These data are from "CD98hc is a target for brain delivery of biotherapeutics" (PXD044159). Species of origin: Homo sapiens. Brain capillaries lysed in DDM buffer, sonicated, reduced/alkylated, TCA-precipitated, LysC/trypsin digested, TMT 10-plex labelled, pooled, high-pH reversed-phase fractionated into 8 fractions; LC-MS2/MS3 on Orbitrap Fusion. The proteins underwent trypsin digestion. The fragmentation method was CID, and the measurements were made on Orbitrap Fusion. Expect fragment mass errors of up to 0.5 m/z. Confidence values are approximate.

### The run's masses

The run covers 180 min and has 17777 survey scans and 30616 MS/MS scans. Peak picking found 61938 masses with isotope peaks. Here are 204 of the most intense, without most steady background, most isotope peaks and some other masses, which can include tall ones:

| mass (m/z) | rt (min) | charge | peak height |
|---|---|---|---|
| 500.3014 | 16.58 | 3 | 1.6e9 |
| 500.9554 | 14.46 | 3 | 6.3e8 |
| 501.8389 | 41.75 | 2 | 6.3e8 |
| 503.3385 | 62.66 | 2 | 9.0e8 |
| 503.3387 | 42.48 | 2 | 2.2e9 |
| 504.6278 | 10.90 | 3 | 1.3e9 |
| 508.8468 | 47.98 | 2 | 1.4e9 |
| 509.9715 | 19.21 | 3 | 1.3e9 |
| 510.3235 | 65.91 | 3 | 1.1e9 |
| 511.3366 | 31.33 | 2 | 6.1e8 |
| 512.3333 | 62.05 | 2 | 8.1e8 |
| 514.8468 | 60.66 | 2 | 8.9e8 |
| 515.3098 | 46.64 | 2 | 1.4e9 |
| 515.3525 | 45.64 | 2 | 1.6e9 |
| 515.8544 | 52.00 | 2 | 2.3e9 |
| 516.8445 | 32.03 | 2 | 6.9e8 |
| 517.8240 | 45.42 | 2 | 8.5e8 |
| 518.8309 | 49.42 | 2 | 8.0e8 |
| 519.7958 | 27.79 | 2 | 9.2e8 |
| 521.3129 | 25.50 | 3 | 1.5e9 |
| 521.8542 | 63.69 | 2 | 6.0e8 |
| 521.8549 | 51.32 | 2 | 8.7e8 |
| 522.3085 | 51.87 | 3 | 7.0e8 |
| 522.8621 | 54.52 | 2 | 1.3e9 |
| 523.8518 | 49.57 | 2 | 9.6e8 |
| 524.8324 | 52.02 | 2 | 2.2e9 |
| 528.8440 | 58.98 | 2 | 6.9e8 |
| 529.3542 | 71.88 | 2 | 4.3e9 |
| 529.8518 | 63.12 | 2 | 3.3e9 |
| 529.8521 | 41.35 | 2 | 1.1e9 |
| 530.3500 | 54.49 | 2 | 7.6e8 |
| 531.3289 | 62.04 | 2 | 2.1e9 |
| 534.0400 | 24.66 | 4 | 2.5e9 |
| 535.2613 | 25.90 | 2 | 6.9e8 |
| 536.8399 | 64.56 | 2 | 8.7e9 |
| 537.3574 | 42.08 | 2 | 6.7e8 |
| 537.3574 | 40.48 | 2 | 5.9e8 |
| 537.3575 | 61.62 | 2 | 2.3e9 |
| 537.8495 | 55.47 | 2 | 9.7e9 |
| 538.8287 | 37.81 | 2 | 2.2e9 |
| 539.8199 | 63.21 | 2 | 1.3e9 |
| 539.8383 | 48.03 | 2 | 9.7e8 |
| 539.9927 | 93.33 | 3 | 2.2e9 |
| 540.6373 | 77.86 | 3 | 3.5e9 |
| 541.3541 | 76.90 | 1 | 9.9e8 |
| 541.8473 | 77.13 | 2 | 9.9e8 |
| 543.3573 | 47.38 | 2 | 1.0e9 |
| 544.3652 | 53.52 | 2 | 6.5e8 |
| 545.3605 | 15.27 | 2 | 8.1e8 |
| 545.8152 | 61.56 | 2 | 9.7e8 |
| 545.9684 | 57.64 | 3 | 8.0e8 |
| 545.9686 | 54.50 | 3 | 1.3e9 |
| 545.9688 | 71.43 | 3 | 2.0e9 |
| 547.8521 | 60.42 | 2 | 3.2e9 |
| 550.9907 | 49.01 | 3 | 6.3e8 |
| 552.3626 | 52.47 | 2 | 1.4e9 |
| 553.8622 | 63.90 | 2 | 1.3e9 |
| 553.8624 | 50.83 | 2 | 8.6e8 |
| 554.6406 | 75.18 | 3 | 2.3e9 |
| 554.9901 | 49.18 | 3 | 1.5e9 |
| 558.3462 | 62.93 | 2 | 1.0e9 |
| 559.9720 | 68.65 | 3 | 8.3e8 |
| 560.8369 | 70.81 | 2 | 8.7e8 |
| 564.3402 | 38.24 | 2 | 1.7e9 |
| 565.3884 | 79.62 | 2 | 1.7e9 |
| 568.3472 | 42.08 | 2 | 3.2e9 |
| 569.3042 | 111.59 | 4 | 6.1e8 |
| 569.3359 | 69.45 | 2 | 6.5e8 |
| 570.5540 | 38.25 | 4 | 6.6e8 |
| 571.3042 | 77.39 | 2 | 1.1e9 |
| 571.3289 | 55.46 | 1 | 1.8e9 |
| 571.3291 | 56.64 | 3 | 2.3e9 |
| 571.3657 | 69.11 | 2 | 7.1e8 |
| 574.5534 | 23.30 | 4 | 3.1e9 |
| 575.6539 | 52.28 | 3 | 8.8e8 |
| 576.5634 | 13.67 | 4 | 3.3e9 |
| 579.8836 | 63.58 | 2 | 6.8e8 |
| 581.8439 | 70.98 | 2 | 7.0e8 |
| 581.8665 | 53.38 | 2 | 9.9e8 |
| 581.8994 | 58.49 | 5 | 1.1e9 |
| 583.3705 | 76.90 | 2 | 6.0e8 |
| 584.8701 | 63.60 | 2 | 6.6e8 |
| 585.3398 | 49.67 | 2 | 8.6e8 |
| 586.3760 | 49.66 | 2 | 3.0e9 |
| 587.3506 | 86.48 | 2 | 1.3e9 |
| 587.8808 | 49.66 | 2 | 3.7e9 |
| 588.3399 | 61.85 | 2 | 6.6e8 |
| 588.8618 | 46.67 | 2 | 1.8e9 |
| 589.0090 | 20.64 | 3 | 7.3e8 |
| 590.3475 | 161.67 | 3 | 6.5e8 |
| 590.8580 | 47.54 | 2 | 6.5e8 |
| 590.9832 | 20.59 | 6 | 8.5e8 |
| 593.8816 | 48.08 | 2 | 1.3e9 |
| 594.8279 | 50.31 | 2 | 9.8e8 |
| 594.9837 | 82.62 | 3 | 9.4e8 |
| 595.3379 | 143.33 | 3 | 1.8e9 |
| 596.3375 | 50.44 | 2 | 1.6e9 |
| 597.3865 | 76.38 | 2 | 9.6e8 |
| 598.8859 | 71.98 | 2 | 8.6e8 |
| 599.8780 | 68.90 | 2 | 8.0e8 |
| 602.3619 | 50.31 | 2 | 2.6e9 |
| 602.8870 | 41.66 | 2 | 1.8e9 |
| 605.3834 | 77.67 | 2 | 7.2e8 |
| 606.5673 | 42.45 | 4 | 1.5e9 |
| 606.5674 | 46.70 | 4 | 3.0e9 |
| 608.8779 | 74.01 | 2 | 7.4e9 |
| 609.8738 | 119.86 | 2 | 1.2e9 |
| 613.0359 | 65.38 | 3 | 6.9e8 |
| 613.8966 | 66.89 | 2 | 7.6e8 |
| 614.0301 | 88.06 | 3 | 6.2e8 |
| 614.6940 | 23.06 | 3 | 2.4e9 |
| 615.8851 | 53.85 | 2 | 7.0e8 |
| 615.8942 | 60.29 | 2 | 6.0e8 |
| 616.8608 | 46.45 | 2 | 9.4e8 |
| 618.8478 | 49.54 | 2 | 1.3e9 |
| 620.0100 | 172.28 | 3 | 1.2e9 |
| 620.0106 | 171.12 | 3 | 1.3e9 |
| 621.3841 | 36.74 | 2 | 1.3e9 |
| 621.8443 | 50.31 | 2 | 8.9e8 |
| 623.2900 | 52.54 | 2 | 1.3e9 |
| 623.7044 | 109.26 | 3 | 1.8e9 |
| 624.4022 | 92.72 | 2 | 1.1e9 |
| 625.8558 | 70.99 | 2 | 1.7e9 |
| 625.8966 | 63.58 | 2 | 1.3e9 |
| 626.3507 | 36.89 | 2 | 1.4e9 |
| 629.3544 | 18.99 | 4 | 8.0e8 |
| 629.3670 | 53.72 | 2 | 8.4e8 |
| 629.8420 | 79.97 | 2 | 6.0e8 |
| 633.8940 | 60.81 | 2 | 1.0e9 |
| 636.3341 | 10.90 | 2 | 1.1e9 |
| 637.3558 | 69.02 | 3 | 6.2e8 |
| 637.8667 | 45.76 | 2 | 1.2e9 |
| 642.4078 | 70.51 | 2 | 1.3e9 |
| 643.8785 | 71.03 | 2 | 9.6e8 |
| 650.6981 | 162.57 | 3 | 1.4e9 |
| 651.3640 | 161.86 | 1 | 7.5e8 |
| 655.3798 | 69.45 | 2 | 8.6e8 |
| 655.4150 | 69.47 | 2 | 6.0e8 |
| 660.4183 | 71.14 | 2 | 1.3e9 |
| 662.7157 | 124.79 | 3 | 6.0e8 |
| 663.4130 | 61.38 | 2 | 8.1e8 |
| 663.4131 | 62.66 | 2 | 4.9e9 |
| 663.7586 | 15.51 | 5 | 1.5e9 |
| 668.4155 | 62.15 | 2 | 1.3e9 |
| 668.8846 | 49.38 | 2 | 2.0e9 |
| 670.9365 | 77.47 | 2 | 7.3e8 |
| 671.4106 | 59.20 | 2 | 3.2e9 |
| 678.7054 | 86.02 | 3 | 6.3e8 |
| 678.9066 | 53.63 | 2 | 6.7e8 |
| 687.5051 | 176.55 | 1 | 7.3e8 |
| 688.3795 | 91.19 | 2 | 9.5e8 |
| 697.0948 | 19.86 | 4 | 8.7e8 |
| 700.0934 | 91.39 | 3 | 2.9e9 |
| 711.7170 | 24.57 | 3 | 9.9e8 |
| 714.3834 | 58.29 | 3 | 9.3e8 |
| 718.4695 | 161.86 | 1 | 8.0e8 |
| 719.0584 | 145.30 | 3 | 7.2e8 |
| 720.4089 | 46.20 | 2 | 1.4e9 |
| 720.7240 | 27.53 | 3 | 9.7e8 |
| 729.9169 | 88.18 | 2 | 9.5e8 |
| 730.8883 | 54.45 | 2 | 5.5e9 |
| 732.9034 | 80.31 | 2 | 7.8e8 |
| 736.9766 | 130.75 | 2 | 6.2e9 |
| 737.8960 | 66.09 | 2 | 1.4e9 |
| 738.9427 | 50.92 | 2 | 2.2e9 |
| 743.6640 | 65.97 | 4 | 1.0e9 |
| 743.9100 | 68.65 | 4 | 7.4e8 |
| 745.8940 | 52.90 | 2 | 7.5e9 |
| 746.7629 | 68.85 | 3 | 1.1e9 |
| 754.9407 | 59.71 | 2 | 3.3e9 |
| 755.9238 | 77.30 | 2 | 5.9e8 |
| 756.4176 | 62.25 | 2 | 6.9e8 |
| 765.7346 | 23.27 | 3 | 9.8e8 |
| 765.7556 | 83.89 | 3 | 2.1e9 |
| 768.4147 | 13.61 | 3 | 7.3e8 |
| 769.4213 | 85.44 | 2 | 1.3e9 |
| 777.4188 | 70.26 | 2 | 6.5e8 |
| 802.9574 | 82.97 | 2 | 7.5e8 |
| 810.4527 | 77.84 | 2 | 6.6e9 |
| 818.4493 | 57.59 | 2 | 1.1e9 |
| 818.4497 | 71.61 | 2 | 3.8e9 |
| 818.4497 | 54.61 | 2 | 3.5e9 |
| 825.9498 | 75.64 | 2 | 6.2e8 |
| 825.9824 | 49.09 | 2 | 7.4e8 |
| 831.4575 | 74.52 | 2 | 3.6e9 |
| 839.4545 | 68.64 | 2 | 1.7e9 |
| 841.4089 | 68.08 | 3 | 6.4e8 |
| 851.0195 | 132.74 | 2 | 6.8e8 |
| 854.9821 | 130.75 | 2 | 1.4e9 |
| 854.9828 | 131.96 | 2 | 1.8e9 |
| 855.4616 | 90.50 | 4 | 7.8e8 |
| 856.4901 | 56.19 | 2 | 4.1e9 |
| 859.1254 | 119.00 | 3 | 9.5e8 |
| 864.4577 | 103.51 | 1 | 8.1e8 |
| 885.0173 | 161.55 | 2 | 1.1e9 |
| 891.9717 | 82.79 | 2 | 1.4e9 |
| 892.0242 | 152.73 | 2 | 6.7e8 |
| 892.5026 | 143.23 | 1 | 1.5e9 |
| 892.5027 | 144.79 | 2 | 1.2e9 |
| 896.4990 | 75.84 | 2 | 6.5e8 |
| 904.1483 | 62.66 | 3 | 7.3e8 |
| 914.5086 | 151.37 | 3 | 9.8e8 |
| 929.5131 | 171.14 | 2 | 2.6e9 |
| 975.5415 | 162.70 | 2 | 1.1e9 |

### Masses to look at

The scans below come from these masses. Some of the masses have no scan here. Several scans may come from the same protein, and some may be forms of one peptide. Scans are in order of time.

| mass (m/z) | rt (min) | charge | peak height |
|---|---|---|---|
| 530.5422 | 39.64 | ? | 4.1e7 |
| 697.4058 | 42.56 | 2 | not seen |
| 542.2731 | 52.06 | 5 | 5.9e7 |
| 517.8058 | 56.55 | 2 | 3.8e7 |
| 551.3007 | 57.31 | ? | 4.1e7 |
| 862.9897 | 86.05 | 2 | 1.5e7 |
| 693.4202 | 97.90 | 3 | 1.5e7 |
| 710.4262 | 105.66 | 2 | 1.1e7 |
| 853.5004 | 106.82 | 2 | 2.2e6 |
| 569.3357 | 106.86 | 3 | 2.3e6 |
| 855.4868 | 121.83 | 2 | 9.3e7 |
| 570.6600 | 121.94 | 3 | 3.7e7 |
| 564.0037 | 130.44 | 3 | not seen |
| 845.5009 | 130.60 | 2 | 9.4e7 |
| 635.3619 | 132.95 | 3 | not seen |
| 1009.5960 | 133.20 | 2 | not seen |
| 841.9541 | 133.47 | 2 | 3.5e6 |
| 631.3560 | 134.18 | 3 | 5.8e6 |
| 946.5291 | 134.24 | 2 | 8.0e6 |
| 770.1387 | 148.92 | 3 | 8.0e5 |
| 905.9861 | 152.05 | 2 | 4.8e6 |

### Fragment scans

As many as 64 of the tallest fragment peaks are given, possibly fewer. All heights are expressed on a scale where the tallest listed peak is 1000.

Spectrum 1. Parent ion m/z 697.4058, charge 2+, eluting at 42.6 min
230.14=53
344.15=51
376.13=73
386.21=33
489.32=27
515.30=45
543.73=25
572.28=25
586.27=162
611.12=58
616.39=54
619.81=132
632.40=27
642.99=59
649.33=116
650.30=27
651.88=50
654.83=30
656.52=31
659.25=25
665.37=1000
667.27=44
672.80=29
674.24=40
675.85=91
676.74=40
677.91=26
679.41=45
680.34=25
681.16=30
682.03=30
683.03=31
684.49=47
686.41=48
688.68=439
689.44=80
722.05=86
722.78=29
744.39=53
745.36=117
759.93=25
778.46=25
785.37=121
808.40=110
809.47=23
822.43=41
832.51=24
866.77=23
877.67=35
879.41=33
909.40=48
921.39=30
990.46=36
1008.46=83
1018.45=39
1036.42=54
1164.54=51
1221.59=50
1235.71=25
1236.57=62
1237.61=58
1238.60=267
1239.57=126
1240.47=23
Proposed sequence: [+229.1629]-RVMEC[+57.0215]LK[+229.1629] - very strong, 99%
Assigned peaks:
688.68 → p-H2O^2
745.36 → b(4)
649.33 → y(3)
1008.46 → y(6)
376.13 → y(1)
616.39 → b(3)
909.40 → y(5)
1018.45 → b(6)
386.21 → b(1)
489.32 → y(2)
650.30 → y(3) 13C
632.40 → y(3)-NH3
778.46 → y(4)

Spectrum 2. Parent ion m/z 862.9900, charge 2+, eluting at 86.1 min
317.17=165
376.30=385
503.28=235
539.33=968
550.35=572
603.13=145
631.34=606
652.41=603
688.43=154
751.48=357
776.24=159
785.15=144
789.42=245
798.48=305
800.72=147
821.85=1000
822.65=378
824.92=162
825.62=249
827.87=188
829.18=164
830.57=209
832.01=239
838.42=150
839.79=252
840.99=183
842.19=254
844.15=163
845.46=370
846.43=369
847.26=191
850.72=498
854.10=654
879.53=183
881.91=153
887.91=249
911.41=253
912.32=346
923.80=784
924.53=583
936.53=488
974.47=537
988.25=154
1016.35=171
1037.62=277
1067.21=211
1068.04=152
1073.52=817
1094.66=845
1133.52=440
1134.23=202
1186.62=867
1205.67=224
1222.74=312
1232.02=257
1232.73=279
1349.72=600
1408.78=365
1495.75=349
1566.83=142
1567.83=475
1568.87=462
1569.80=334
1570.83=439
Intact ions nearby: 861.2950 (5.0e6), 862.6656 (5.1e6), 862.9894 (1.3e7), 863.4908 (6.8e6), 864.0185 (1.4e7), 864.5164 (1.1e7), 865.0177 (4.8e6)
Proposed sequence: no confident match

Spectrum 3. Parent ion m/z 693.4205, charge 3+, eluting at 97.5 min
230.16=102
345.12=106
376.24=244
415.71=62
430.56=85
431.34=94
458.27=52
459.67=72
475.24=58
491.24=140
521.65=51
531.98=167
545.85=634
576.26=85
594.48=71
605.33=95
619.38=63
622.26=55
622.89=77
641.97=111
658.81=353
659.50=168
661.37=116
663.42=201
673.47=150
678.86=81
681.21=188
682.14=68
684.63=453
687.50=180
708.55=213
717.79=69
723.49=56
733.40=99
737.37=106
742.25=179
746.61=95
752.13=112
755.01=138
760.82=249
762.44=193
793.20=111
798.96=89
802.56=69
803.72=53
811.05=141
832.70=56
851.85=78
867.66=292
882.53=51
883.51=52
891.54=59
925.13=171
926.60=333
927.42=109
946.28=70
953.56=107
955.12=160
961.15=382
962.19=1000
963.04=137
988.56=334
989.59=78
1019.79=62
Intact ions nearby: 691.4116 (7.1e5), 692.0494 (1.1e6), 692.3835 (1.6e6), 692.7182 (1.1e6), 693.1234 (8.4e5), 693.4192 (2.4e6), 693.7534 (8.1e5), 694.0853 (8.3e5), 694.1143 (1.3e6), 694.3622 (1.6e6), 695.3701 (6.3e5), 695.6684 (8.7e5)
Proposed sequence: [+229.1629]-DLFQK[+229.1629]PEVSTVK[+229.1629] - very strong, 99%
Assigned peaks:
545.85 → b(5)^2
658.81 → b(7)^2
988.56 → y(7)
867.66 → y(11)^2
376.24 → y(1)
708.55 → b(8)^2
663.42 → y(4)
762.44 → y(5)
687.50 → p-H2O^3
673.47 → y(8)^2
811.05 → y(10)^2
752.13 → b(9)^2
737.37 → y(9)^2
345.12 → b(1)
733.40 → b(4)
605.33 → b(3)
576.26 → y(3)
851.85 → b(11)^2
989.59 → y(7) 13C
594.48 → b(6)^2
891.54 → y(6)
475.24 → y(2)

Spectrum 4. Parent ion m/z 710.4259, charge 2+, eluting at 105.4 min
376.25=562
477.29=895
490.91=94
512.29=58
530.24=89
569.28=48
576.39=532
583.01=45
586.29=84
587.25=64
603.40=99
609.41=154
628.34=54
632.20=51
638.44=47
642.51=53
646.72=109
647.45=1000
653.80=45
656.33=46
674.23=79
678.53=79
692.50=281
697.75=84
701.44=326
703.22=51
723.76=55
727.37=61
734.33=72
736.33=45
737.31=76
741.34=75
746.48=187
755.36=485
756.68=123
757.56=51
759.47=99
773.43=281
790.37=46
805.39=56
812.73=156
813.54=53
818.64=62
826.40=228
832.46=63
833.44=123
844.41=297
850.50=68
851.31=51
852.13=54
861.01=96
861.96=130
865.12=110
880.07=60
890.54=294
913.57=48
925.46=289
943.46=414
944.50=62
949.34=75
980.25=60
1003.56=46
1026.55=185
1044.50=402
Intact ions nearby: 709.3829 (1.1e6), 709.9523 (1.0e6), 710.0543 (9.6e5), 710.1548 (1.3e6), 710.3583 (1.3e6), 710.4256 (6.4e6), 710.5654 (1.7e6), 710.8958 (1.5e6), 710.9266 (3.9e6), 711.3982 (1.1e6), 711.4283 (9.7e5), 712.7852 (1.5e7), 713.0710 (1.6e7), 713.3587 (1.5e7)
Proposed sequence: TLMALGSVAVTK[+229.1629] - very strong, 99%
Assigned peaks:
647.45 → y(4)
477.29 → y(2)
376.25 → y(1)
576.39 → y(3)
755.36 → b(8)-H2O
943.46 → b(10)
1044.50 → b(11)
701.44 → p-H2O^2
844.41 → b(9)
890.54 → y(7)
925.46 → b(10)-H2O
773.43 → b(8)
826.40 → b(9)-H2O
746.48 → y(5)
1026.55 → b(11)-H2O
833.44 → y(6)
603.40 → y(10)^2
530.24 → b(5)
587.25 → b(6)
944.50 → b(10) 13C
512.29 → b(5)-H2O
569.28 → b(6)-H2O
1003.56 → y(8)
656.33 → b(7)-H2O

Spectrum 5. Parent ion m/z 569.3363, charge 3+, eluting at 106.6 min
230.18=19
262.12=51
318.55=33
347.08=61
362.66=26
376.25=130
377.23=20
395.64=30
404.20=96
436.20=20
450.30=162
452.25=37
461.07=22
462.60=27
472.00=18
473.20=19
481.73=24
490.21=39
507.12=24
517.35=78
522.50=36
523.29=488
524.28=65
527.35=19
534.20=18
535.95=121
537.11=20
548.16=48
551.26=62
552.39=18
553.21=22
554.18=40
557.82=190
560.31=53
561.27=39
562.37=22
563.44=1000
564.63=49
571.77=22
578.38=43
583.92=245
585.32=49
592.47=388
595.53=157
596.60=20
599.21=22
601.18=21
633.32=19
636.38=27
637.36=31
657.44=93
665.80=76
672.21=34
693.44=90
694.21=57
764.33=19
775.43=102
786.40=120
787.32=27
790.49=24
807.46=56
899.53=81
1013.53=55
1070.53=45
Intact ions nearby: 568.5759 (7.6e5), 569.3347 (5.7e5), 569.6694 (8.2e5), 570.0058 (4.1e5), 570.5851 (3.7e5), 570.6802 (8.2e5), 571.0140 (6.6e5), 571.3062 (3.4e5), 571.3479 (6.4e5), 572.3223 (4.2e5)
Proposed sequence: [+229.1629]-EILSNINGIM[+15.9949]K[+229.1629] - very strong, 99%
Assigned peaks:
563.44 → p-H2O^3
523.29 → y(2)
592.47 → b(9)^2
450.30 → b(6)^2
376.25 → y(1)
535.95 → b(8)^2
786.40 → b(5)
404.20 → y(5)^2
693.44 → y(4)
899.53 → b(6)
524.28 → y(2) 13C
807.46 → y(5)
1013.53 → b(7)
262.12 → y(2)^2
585.32 → b(3)
1070.53 → b(8)
787.32 → b(5) 13C
636.38 → y(3)
377.23 → y(1) 13C

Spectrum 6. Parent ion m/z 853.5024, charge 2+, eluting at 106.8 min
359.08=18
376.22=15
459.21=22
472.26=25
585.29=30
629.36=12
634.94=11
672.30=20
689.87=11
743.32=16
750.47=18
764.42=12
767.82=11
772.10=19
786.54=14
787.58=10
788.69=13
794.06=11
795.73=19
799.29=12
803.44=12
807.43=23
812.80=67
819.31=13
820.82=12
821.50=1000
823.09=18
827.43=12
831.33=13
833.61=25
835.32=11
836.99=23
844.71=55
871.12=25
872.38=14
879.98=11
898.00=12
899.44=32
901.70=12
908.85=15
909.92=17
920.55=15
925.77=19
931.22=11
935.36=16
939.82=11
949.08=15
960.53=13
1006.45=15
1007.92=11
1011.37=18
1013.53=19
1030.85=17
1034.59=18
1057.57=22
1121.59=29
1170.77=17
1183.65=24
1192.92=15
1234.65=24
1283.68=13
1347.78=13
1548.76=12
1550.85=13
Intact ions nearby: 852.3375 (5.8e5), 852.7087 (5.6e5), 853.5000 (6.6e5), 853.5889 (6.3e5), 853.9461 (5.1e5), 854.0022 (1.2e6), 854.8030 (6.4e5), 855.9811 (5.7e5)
The same neutral mass as scan 5, in a different charge state and at about the same time. Recurring here: scan 5's b(3), b(6) and y(5).
Proposed sequence: [+229.1629]-EILSNINGIM[+15.9949]K[+229.1629] - strong, 90%
Assigned peaks:
899.44 → b(6)
585.29 → b(3)
1121.59 → y(8)
472.26 → b(2)
1234.65 → y(9)
1183.65 → b(9)
807.43 → y(5)

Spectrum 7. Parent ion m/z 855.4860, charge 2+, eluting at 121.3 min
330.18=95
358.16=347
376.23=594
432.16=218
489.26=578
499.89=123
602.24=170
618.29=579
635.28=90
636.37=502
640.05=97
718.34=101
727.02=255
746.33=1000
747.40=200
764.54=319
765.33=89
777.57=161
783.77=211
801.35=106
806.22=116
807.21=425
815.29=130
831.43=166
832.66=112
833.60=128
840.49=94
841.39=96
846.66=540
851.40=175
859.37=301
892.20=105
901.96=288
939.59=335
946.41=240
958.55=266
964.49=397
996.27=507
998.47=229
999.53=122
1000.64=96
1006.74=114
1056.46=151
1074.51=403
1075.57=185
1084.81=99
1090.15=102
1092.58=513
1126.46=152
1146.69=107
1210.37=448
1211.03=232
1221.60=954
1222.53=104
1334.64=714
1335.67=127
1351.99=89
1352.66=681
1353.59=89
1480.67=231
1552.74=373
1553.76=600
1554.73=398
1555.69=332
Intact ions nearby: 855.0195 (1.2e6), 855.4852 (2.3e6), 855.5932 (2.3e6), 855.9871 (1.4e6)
Proposed sequence: [+229.1629]-QMEQISQFLK[+229.1629] - very strong, 99%
Assigned peaks:
746.33 → b(4)
1221.60 → y(8)
1334.64 → b(9)
1352.66 → y(9)
376.23 → y(1)
618.29 → b(3)
489.26 → y(2) or b(2)
846.66 → p-H2O^2
1092.58 → y(7)
636.37 → y(3)
1074.51 → b(7)
964.49 → y(6)
358.16 → b(1)
764.54 → y(4)
859.37 → b(5)
946.41 → b(6)
851.40 → y(5)
831.43 → a(5)
1056.46 → b(7)-H2O
1222.53 → y(8) 13C
718.34 → a(4)
841.39 → b(5)-H2O
330.18 → a(1)
1353.59 → y(9) 13C

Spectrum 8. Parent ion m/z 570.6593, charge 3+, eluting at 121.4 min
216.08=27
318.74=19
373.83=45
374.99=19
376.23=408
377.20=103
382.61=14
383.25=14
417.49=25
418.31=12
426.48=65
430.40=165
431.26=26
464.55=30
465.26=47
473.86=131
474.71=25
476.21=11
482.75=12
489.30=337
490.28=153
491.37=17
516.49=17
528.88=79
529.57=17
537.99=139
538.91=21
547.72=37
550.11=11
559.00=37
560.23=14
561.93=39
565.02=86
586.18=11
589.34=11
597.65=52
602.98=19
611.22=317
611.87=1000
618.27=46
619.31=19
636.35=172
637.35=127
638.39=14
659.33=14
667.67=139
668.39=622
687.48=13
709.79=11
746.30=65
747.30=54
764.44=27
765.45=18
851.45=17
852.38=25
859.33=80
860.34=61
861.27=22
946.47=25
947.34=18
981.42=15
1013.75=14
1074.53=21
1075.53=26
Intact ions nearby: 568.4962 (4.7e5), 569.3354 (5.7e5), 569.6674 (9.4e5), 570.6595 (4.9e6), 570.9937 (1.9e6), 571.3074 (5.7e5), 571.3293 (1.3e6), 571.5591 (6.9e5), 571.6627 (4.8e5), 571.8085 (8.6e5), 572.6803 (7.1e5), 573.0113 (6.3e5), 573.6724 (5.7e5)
The same neutral mass as scan 7, in a different charge state and at about the same time. Recurring here: that scan's b(4), b(5), b(6), b(7), y(1), y(3), y(4) and y(5).
Proposed sequence: [+229.1629]-QMEQISQFLK[+229.1629] - very strong, 99%
Assigned peaks:
376.23 → y(1)
489.30 → y(2)
611.22 → b(8)^2 or y(8)^2
636.35 → y(3)
430.40 → b(5)^2
537.99 → b(7)^2 or y(7)-H2O^2
667.67 → b(9)^2 or y(9)-H2O^2
473.86 → b(6)^2 or y(6)-H2O^2
377.20 → y(1) 13C
565.02 → p-H2O^3
859.33 → b(5)
528.88 → b(7)-H2O^2
746.30 → b(4)
426.48 → y(5)^2
618.27 → b(3)
764.44 → y(4)
946.47 → b(6)
1074.53 → b(7)
619.31 → b(3) 13C
947.34 → b(6) 13C
851.45 → y(5)

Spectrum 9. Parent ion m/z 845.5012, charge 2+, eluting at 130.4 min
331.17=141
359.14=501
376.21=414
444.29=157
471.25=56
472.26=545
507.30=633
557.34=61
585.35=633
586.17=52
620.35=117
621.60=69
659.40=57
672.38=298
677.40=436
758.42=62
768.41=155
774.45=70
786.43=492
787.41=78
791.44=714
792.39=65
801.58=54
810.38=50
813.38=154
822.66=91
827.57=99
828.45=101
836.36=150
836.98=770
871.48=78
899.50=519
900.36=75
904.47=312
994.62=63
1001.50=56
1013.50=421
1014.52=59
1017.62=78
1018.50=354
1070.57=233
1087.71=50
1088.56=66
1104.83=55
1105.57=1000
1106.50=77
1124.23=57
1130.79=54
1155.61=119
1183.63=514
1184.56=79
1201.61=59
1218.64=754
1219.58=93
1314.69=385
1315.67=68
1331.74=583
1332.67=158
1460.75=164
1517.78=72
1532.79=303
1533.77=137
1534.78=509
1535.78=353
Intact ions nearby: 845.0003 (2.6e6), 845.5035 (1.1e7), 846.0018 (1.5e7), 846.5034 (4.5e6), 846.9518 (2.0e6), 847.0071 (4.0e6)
Compared with scan 5, this peptide measures about 16.00 Da lighter. Recurring here: that scan's b(3), b(5), b(6), b(7), b(8) and y(1). Moved by the same mass: scan 5's y(2) to 507.30, y(3) to 620.35, y(4) to 677.40, y(5) to 791.44.
Proposed sequence: [+229.1629]-EILSNINGIMK[+229.1629] - very strong, 99%
Assigned peaks:
1105.57 → y(8)
1218.64 → y(9)
791.44 → y(5)
507.30 → y(2)
585.35 → b(3)
1331.74 → y(10)
472.26 → b(2)
899.50 → b(6)
1183.63 → b(9)
359.14 → b(1)
786.43 → b(5)
677.40 → y(4)
1013.50 → b(7)
376.21 → y(1)
1314.69 → b(10)
1018.50 → y(7)
904.47 → y(6)
672.38 → b(4)
1070.57 → b(8)
1332.67 → y(10) 13C
444.29 → a(2)
768.41 → b(5)-H2O
836.36 → p-H2O^2
331.17 → a(1)
1155.61 → a(9)
620.35 → y(3)
1219.58 → y(9) 13C
1184.56 → b(9) 13C
871.48 → a(6)
787.41 → b(5) 13C
1106.50 → y(8) 13C
900.36 → b(6) 13C
774.45 → y(5)-NH3
1315.67 → b(10) 13C
1088.56 → y(8)-NH3
792.39 → y(5) 13C
758.42 → a(5)
557.34 → a(3)
1201.61 → y(9)-NH3
1014.52 → b(7) 13C
659.40 → y(4)-H2O
1001.50 → y(7)-NH3
586.17 → b(3) 13C
1087.71 → y(8)-H2O

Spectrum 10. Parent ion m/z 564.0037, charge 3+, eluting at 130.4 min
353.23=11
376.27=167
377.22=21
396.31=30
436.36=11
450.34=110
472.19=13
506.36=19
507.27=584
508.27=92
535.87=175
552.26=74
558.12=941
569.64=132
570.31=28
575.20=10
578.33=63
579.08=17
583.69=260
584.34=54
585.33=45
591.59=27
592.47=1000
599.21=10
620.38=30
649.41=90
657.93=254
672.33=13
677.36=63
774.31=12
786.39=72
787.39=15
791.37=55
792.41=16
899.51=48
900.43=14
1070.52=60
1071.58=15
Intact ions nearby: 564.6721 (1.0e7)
The same neutral mass as scan 9, at another charge and at about the same time. Recurring here: that scan's b(5), b(6), b(8), y(1), y(2), y(3), y(4) and y(5).
Proposed sequence: [+229.1629]-EILSNINGIMK[+229.1629] - very strong, 99%
Assigned peaks:
592.47 → b(9)^2
558.12 → p-H2O^3
507.27 → y(2)
583.69 → b(9)-H2O^2 or b(9)-NH3^2
657.93 → b(10)^2
535.87 → b(8)^2
376.27 → y(1)
450.34 → b(6)^2
508.27 → y(2) 13C
786.39 → b(5)
677.36 → y(4)
1070.52 → b(8)
791.37 → y(5)
899.51 → b(6)
620.38 → y(3)
396.31 → y(5)^2
377.22 → y(1) 13C
792.41 → y(5) 13C
787.39 → b(5) 13C
1071.58 → b(8) 13C
900.43 → b(6) 13C
672.33 → b(4)

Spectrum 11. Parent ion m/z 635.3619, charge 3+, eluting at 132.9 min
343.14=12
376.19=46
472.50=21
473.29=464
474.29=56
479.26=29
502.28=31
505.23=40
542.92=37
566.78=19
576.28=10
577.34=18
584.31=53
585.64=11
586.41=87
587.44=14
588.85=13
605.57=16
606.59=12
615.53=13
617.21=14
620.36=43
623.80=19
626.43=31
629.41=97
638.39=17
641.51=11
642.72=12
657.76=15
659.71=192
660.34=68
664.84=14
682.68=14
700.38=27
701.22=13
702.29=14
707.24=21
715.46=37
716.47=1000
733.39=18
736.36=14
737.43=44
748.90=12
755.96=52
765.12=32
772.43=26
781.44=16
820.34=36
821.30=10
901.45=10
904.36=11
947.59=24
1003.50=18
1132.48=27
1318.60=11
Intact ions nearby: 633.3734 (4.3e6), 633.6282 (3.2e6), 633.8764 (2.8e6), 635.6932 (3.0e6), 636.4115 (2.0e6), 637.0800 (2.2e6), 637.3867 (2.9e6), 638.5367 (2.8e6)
Proposed sequence: [+229.1629]-ASFGSGPAVEWIPK[+229.1629] - very strong, 99%
Assigned peaks:
716.47 → b(12)^2
473.29 → y(2)
659.71 → b(11)^2
629.41 → p-H2O^3
586.41 → y(3)
474.29 → y(2) 13C
755.96 → b(13)-H2O^2
376.19 → y(1)
765.12 → b(13)^2
502.28 → b(9)^2
1132.48 → b(10)
772.43 → y(4)
707.24 → b(12)-H2O^2
1003.50 → b(9)
587.44 → y(3) 13C
1318.60 → b(11)

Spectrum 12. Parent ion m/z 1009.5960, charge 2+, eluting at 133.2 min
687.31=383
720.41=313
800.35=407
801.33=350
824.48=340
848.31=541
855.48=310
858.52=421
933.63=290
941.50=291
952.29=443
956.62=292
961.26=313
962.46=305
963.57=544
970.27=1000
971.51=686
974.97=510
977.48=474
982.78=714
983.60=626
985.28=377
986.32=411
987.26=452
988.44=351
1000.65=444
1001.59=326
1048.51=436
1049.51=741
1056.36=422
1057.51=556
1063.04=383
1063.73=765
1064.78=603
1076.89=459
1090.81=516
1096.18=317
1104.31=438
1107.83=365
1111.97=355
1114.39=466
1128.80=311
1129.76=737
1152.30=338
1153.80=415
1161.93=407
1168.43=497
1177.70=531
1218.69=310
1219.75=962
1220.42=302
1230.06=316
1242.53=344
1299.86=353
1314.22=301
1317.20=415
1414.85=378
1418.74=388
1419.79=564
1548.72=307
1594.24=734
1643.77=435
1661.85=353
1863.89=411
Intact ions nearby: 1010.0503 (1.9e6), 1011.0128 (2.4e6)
Proposed sequence: [+229.1629]-QLESLGISLQSSGIK[+229.1629] - very strong, 99%
Assigned peaks:
1057.51 → b(8)
848.31 → y(6)
1000.65 → p-H2O^2
1048.51 → y(8)
800.35 → b(5)
1418.74 → y(12)
687.31 → b(4)
720.41 → y(5)
961.26 → y(7)
1218.69 → y(10)

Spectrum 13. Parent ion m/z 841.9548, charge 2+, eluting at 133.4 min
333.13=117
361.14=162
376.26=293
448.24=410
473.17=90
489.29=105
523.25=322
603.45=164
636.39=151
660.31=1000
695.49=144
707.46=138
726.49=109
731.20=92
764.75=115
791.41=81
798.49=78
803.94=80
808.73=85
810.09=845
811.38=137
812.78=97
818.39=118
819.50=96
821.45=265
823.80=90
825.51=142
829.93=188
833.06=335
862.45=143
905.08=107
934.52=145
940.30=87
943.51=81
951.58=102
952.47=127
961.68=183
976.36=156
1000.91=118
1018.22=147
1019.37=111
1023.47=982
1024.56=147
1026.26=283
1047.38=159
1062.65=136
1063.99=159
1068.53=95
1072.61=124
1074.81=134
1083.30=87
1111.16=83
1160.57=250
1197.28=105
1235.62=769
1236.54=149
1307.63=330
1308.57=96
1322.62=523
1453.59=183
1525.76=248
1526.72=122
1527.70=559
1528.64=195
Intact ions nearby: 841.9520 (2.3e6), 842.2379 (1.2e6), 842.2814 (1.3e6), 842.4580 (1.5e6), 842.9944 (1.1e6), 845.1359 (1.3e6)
Proposed sequence: [+229.1629]-MSPDAMNALFK[+229.1629] - very strong, 99%
Assigned peaks:
660.31 → b(4)
1023.47 → y(7)
1235.62 → y(9)
1322.62 → y(10)
448.24 → b(2)
833.06 → p-H2O^2
1307.63 → b(10)
523.25 → y(2)
376.26 → y(1)
821.45 → y(5)
1160.57 → b(9)
361.14 → b(1)
1047.38 → b(8)
976.36 → b(7)
636.39 → y(3)
1236.54 → y(9) 13C
1024.56 → y(7) 13C
934.52 → y(6)-H2O
862.45 → b(6)
707.46 → y(4)
952.47 → y(6)
333.13 → a(1)
1308.57 → b(10) 13C
731.20 → b(5)

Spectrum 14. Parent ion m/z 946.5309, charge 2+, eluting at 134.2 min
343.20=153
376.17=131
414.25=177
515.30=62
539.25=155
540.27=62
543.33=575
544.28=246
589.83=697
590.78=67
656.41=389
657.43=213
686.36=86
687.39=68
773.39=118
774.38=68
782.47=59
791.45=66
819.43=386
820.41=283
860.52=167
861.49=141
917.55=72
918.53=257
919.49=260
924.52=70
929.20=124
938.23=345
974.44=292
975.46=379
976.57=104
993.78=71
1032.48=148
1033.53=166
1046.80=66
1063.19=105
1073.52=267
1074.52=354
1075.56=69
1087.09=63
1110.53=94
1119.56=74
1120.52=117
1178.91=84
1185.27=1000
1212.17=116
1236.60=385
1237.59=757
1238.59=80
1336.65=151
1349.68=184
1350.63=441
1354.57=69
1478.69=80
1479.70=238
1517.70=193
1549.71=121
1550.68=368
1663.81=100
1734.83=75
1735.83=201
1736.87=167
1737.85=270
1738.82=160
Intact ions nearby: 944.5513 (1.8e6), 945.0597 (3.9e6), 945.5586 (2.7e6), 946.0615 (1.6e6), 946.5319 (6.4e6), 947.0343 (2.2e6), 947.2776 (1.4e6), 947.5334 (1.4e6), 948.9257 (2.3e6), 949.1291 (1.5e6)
Proposed sequence: [+229.1629]-LAEIYVNSSFYK[+229.1629] - very strong, 99%
Assigned peaks:
543.33 → b(3)
656.41 → b(4)
819.43 → b(5)
1236.60 → y(8)
974.44 → y(6)
1073.52 → y(7)
918.53 → b(6)
544.28 → b(3) 13C
657.43 → b(4) 13C
1349.68 → y(9)
414.25 → b(2)
860.52 → y(5)
539.25 → y(2)
343.20 → b(1)
1336.65 → b(10)-NH3
1032.48 → b(7)
376.17 → y(1)
1549.71 → y(11)
773.39 → y(4)
686.36 → y(3)
1478.69 → y(10)
1119.56 → b(8)
774.38 → y(4) 13C
791.45 → a(5)
540.27 → y(2) 13C
515.30 → a(3)

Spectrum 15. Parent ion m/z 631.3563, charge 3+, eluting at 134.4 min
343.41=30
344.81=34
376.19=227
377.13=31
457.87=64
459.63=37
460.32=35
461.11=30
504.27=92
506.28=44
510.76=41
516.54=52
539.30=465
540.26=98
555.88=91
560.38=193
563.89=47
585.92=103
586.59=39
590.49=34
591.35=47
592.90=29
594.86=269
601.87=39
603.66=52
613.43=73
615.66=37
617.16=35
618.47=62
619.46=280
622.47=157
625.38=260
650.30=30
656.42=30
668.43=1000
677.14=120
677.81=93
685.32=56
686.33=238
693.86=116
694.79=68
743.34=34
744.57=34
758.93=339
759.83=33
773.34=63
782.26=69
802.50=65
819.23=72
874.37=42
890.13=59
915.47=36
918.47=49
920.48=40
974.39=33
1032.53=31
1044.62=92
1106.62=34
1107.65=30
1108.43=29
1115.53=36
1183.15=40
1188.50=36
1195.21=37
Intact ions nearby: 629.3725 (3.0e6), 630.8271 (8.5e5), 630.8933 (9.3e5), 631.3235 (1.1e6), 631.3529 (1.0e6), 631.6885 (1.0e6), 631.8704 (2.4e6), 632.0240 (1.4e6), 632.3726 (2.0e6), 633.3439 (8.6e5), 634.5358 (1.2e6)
The same neutral mass as scan 14, at another charge and at about the same time. The peaks in common include that scan's b(4), b(6), b(7), y(1), y(2), y(3), y(4) and y(6).
Proposed sequence: [+229.1629]-LAEIYVNSSFYK[+229.1629] - very strong, 99%
Assigned peaks:
668.43 → b(10)-H2O^2
539.30 → y(2)
758.93 → b(11)^2
594.86 → b(9)-H2O^2
625.38 → p-H2O^3
686.33 → y(3)
376.19 → y(1)
560.38 → b(8)^2
677.14 → b(10)^2
540.26 → y(2) 13C
773.34 → y(4)
918.47 → b(6)
974.39 → y(6)
1032.53 → b(7)
377.13 → y(1) 13C
656.42 → b(4)

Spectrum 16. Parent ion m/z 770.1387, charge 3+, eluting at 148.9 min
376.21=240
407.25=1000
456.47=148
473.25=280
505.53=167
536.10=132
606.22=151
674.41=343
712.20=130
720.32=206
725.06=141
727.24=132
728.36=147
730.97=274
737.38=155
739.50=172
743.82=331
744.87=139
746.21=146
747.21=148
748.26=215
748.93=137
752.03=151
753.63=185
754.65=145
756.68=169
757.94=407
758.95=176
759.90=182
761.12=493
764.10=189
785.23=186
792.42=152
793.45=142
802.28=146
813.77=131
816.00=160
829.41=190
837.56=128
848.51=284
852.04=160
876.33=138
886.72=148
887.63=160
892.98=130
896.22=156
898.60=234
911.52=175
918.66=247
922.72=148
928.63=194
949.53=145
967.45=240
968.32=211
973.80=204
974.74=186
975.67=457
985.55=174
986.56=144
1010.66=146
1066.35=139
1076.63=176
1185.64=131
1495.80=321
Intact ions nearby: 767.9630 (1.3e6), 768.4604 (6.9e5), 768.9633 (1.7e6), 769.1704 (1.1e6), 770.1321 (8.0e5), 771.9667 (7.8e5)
Proposed sequence: [+229.1629]-EPLTIQVLTVGN[+0.9840]ALRPK[+229.1629] - very strong, 98%
Assigned peaks:
407.25 → y(5)^2
975.67 → y(16)^2
1495.80 → b(12)
473.25 → y(2)
918.66 → b(15)^2
376.21 → y(1)
967.45 → y(7)-H2O or b(16)^2
748.26 → b(12)^2
928.63 → y(6)
911.52 → b(6)
985.55 → y(7)
739.50 → b(12)-H2O^2
1010.66 → b(7)
1185.64 → y(9)

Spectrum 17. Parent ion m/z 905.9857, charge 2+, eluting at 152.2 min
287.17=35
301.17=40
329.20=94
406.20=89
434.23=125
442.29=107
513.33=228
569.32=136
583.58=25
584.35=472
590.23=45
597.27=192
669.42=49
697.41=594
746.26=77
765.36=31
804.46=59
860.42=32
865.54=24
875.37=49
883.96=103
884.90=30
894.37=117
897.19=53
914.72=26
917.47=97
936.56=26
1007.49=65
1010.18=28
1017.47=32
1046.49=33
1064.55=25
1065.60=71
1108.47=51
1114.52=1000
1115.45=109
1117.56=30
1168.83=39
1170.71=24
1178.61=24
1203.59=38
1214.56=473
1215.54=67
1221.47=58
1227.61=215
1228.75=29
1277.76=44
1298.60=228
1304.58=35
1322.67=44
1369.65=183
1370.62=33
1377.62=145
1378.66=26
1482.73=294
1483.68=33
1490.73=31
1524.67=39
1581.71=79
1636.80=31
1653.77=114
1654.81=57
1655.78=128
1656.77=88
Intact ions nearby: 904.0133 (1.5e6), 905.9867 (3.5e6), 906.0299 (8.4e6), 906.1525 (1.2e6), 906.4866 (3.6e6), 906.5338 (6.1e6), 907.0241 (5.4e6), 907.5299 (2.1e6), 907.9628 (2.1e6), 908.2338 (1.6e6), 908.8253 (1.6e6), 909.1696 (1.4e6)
Proposed sequence: [+229.1629]-GFYPAEITLTWQR - very strong, 99%
Assigned peaks:
1214.56 → y(10)
597.27 → b(3)
1377.62 → y(11)
569.32 → a(3)
434.23 → b(2)
894.37 → b(6)
917.47 → y(7)
406.20 → a(2)
1215.54 → y(10) 13C
1007.49 → b(7)
804.46 → y(6)
1221.47 → b(9)
1108.47 → b(8)
590.23 → y(4)
1322.67 → b(10)
1524.67 → y(12)
1203.59 → b(9)-H2O
287.17 → b(1)
1304.58 → b(10)-H2O
1046.49 → y(8)
1636.80 → b(12)
1490.73 → b(11)-H2O
765.36 → b(5)
1117.56 → y(9)
1378.66 → y(11) 13C

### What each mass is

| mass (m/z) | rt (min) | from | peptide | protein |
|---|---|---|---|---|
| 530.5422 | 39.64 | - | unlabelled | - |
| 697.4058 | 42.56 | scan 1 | [+229.1629]-RVMEC[+57.0215]LK[+229.1629] | VPS35 |
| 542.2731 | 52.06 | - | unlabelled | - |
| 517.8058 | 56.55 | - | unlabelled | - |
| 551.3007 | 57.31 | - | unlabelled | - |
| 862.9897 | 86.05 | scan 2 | unlabelled | - |
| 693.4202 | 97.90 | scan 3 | [+229.1629]-DLFQK[+229.1629]PEVSTVK[+229.1629] | HSPA12A |
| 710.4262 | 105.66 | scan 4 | TLMALGSVAVTK[+229.1629] | TAGLN3 |
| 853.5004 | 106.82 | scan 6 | [+229.1629]-EILSNINGIM[+15.9949]K[+229.1629] | ABCG2 |
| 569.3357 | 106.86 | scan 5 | [+229.1629]-EILSNINGIM[+15.9949]K[+229.1629] | ABCG2 |
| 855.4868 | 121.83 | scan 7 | [+229.1629]-QMEQISQFLK[+229.1629] | TAGLN3 |
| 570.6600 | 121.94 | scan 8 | [+229.1629]-QMEQISQFLK[+229.1629] | TAGLN3 |
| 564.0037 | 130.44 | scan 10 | [+229.1629]-EILSNINGIMK[+229.1629] | ABCG2 |
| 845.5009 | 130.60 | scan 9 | [+229.1629]-EILSNINGIMK[+229.1629] | ABCG2 |
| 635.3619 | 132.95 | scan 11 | [+229.1629]-ASFGSGPAVEWIPK[+229.1629] | ADAMTS1 |
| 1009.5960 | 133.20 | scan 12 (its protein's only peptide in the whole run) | [+229.1629]-QLESLGISLQSSGIK[+229.1629] | KIF13B (rests on one peptide) |
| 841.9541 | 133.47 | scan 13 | [+229.1629]-MSPDAMNALFK[+229.1629] | HSPA12A |
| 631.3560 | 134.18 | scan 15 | [+229.1629]-LAEIYVNSSFYK[+229.1629] | ABCG2 |
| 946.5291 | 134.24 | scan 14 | [+229.1629]-LAEIYVNSSFYK[+229.1629] | ABCG2 |
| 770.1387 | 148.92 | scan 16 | [+229.1629]-EPLTIQVLTVGN[+0.9840]ALRPK[+229.1629] | ADAMTS1 |
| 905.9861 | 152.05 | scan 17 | [+229.1629]-GFYPAEITLTWQR | HLA-B (or a close relative) |

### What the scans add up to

- Scans 3 and 13: 2 peptides of Heat shock 70 kDa protein 12A (HSPA12A, O43301). These scans cover residues 443-453 and 465-476 of its 675 residues.
- Scans 4, 7 and 8: 2 peptides of Transgelin-3 (TAGLN3, Q9UI15). These scans cover residues 89-98 and 128-139 of its 199 residues.
- Scans 5, 6, 9, 10, 14 and 15: 2 peptides of Broad substrate specificity ATP-binding cassette transporter ABCG2 (ABCG2, Q9UNQ0). These scans cover residues 62-72 and 332-343 of its 655 residues.
- Scans 11 and 16: 2 peptides of A disintegrin and metalloproteinase with thrombospondin motifs 1 (ADAMTS1, Q9UHI8). These scans cover residues 635-648 and 819-835 of its 967 residues.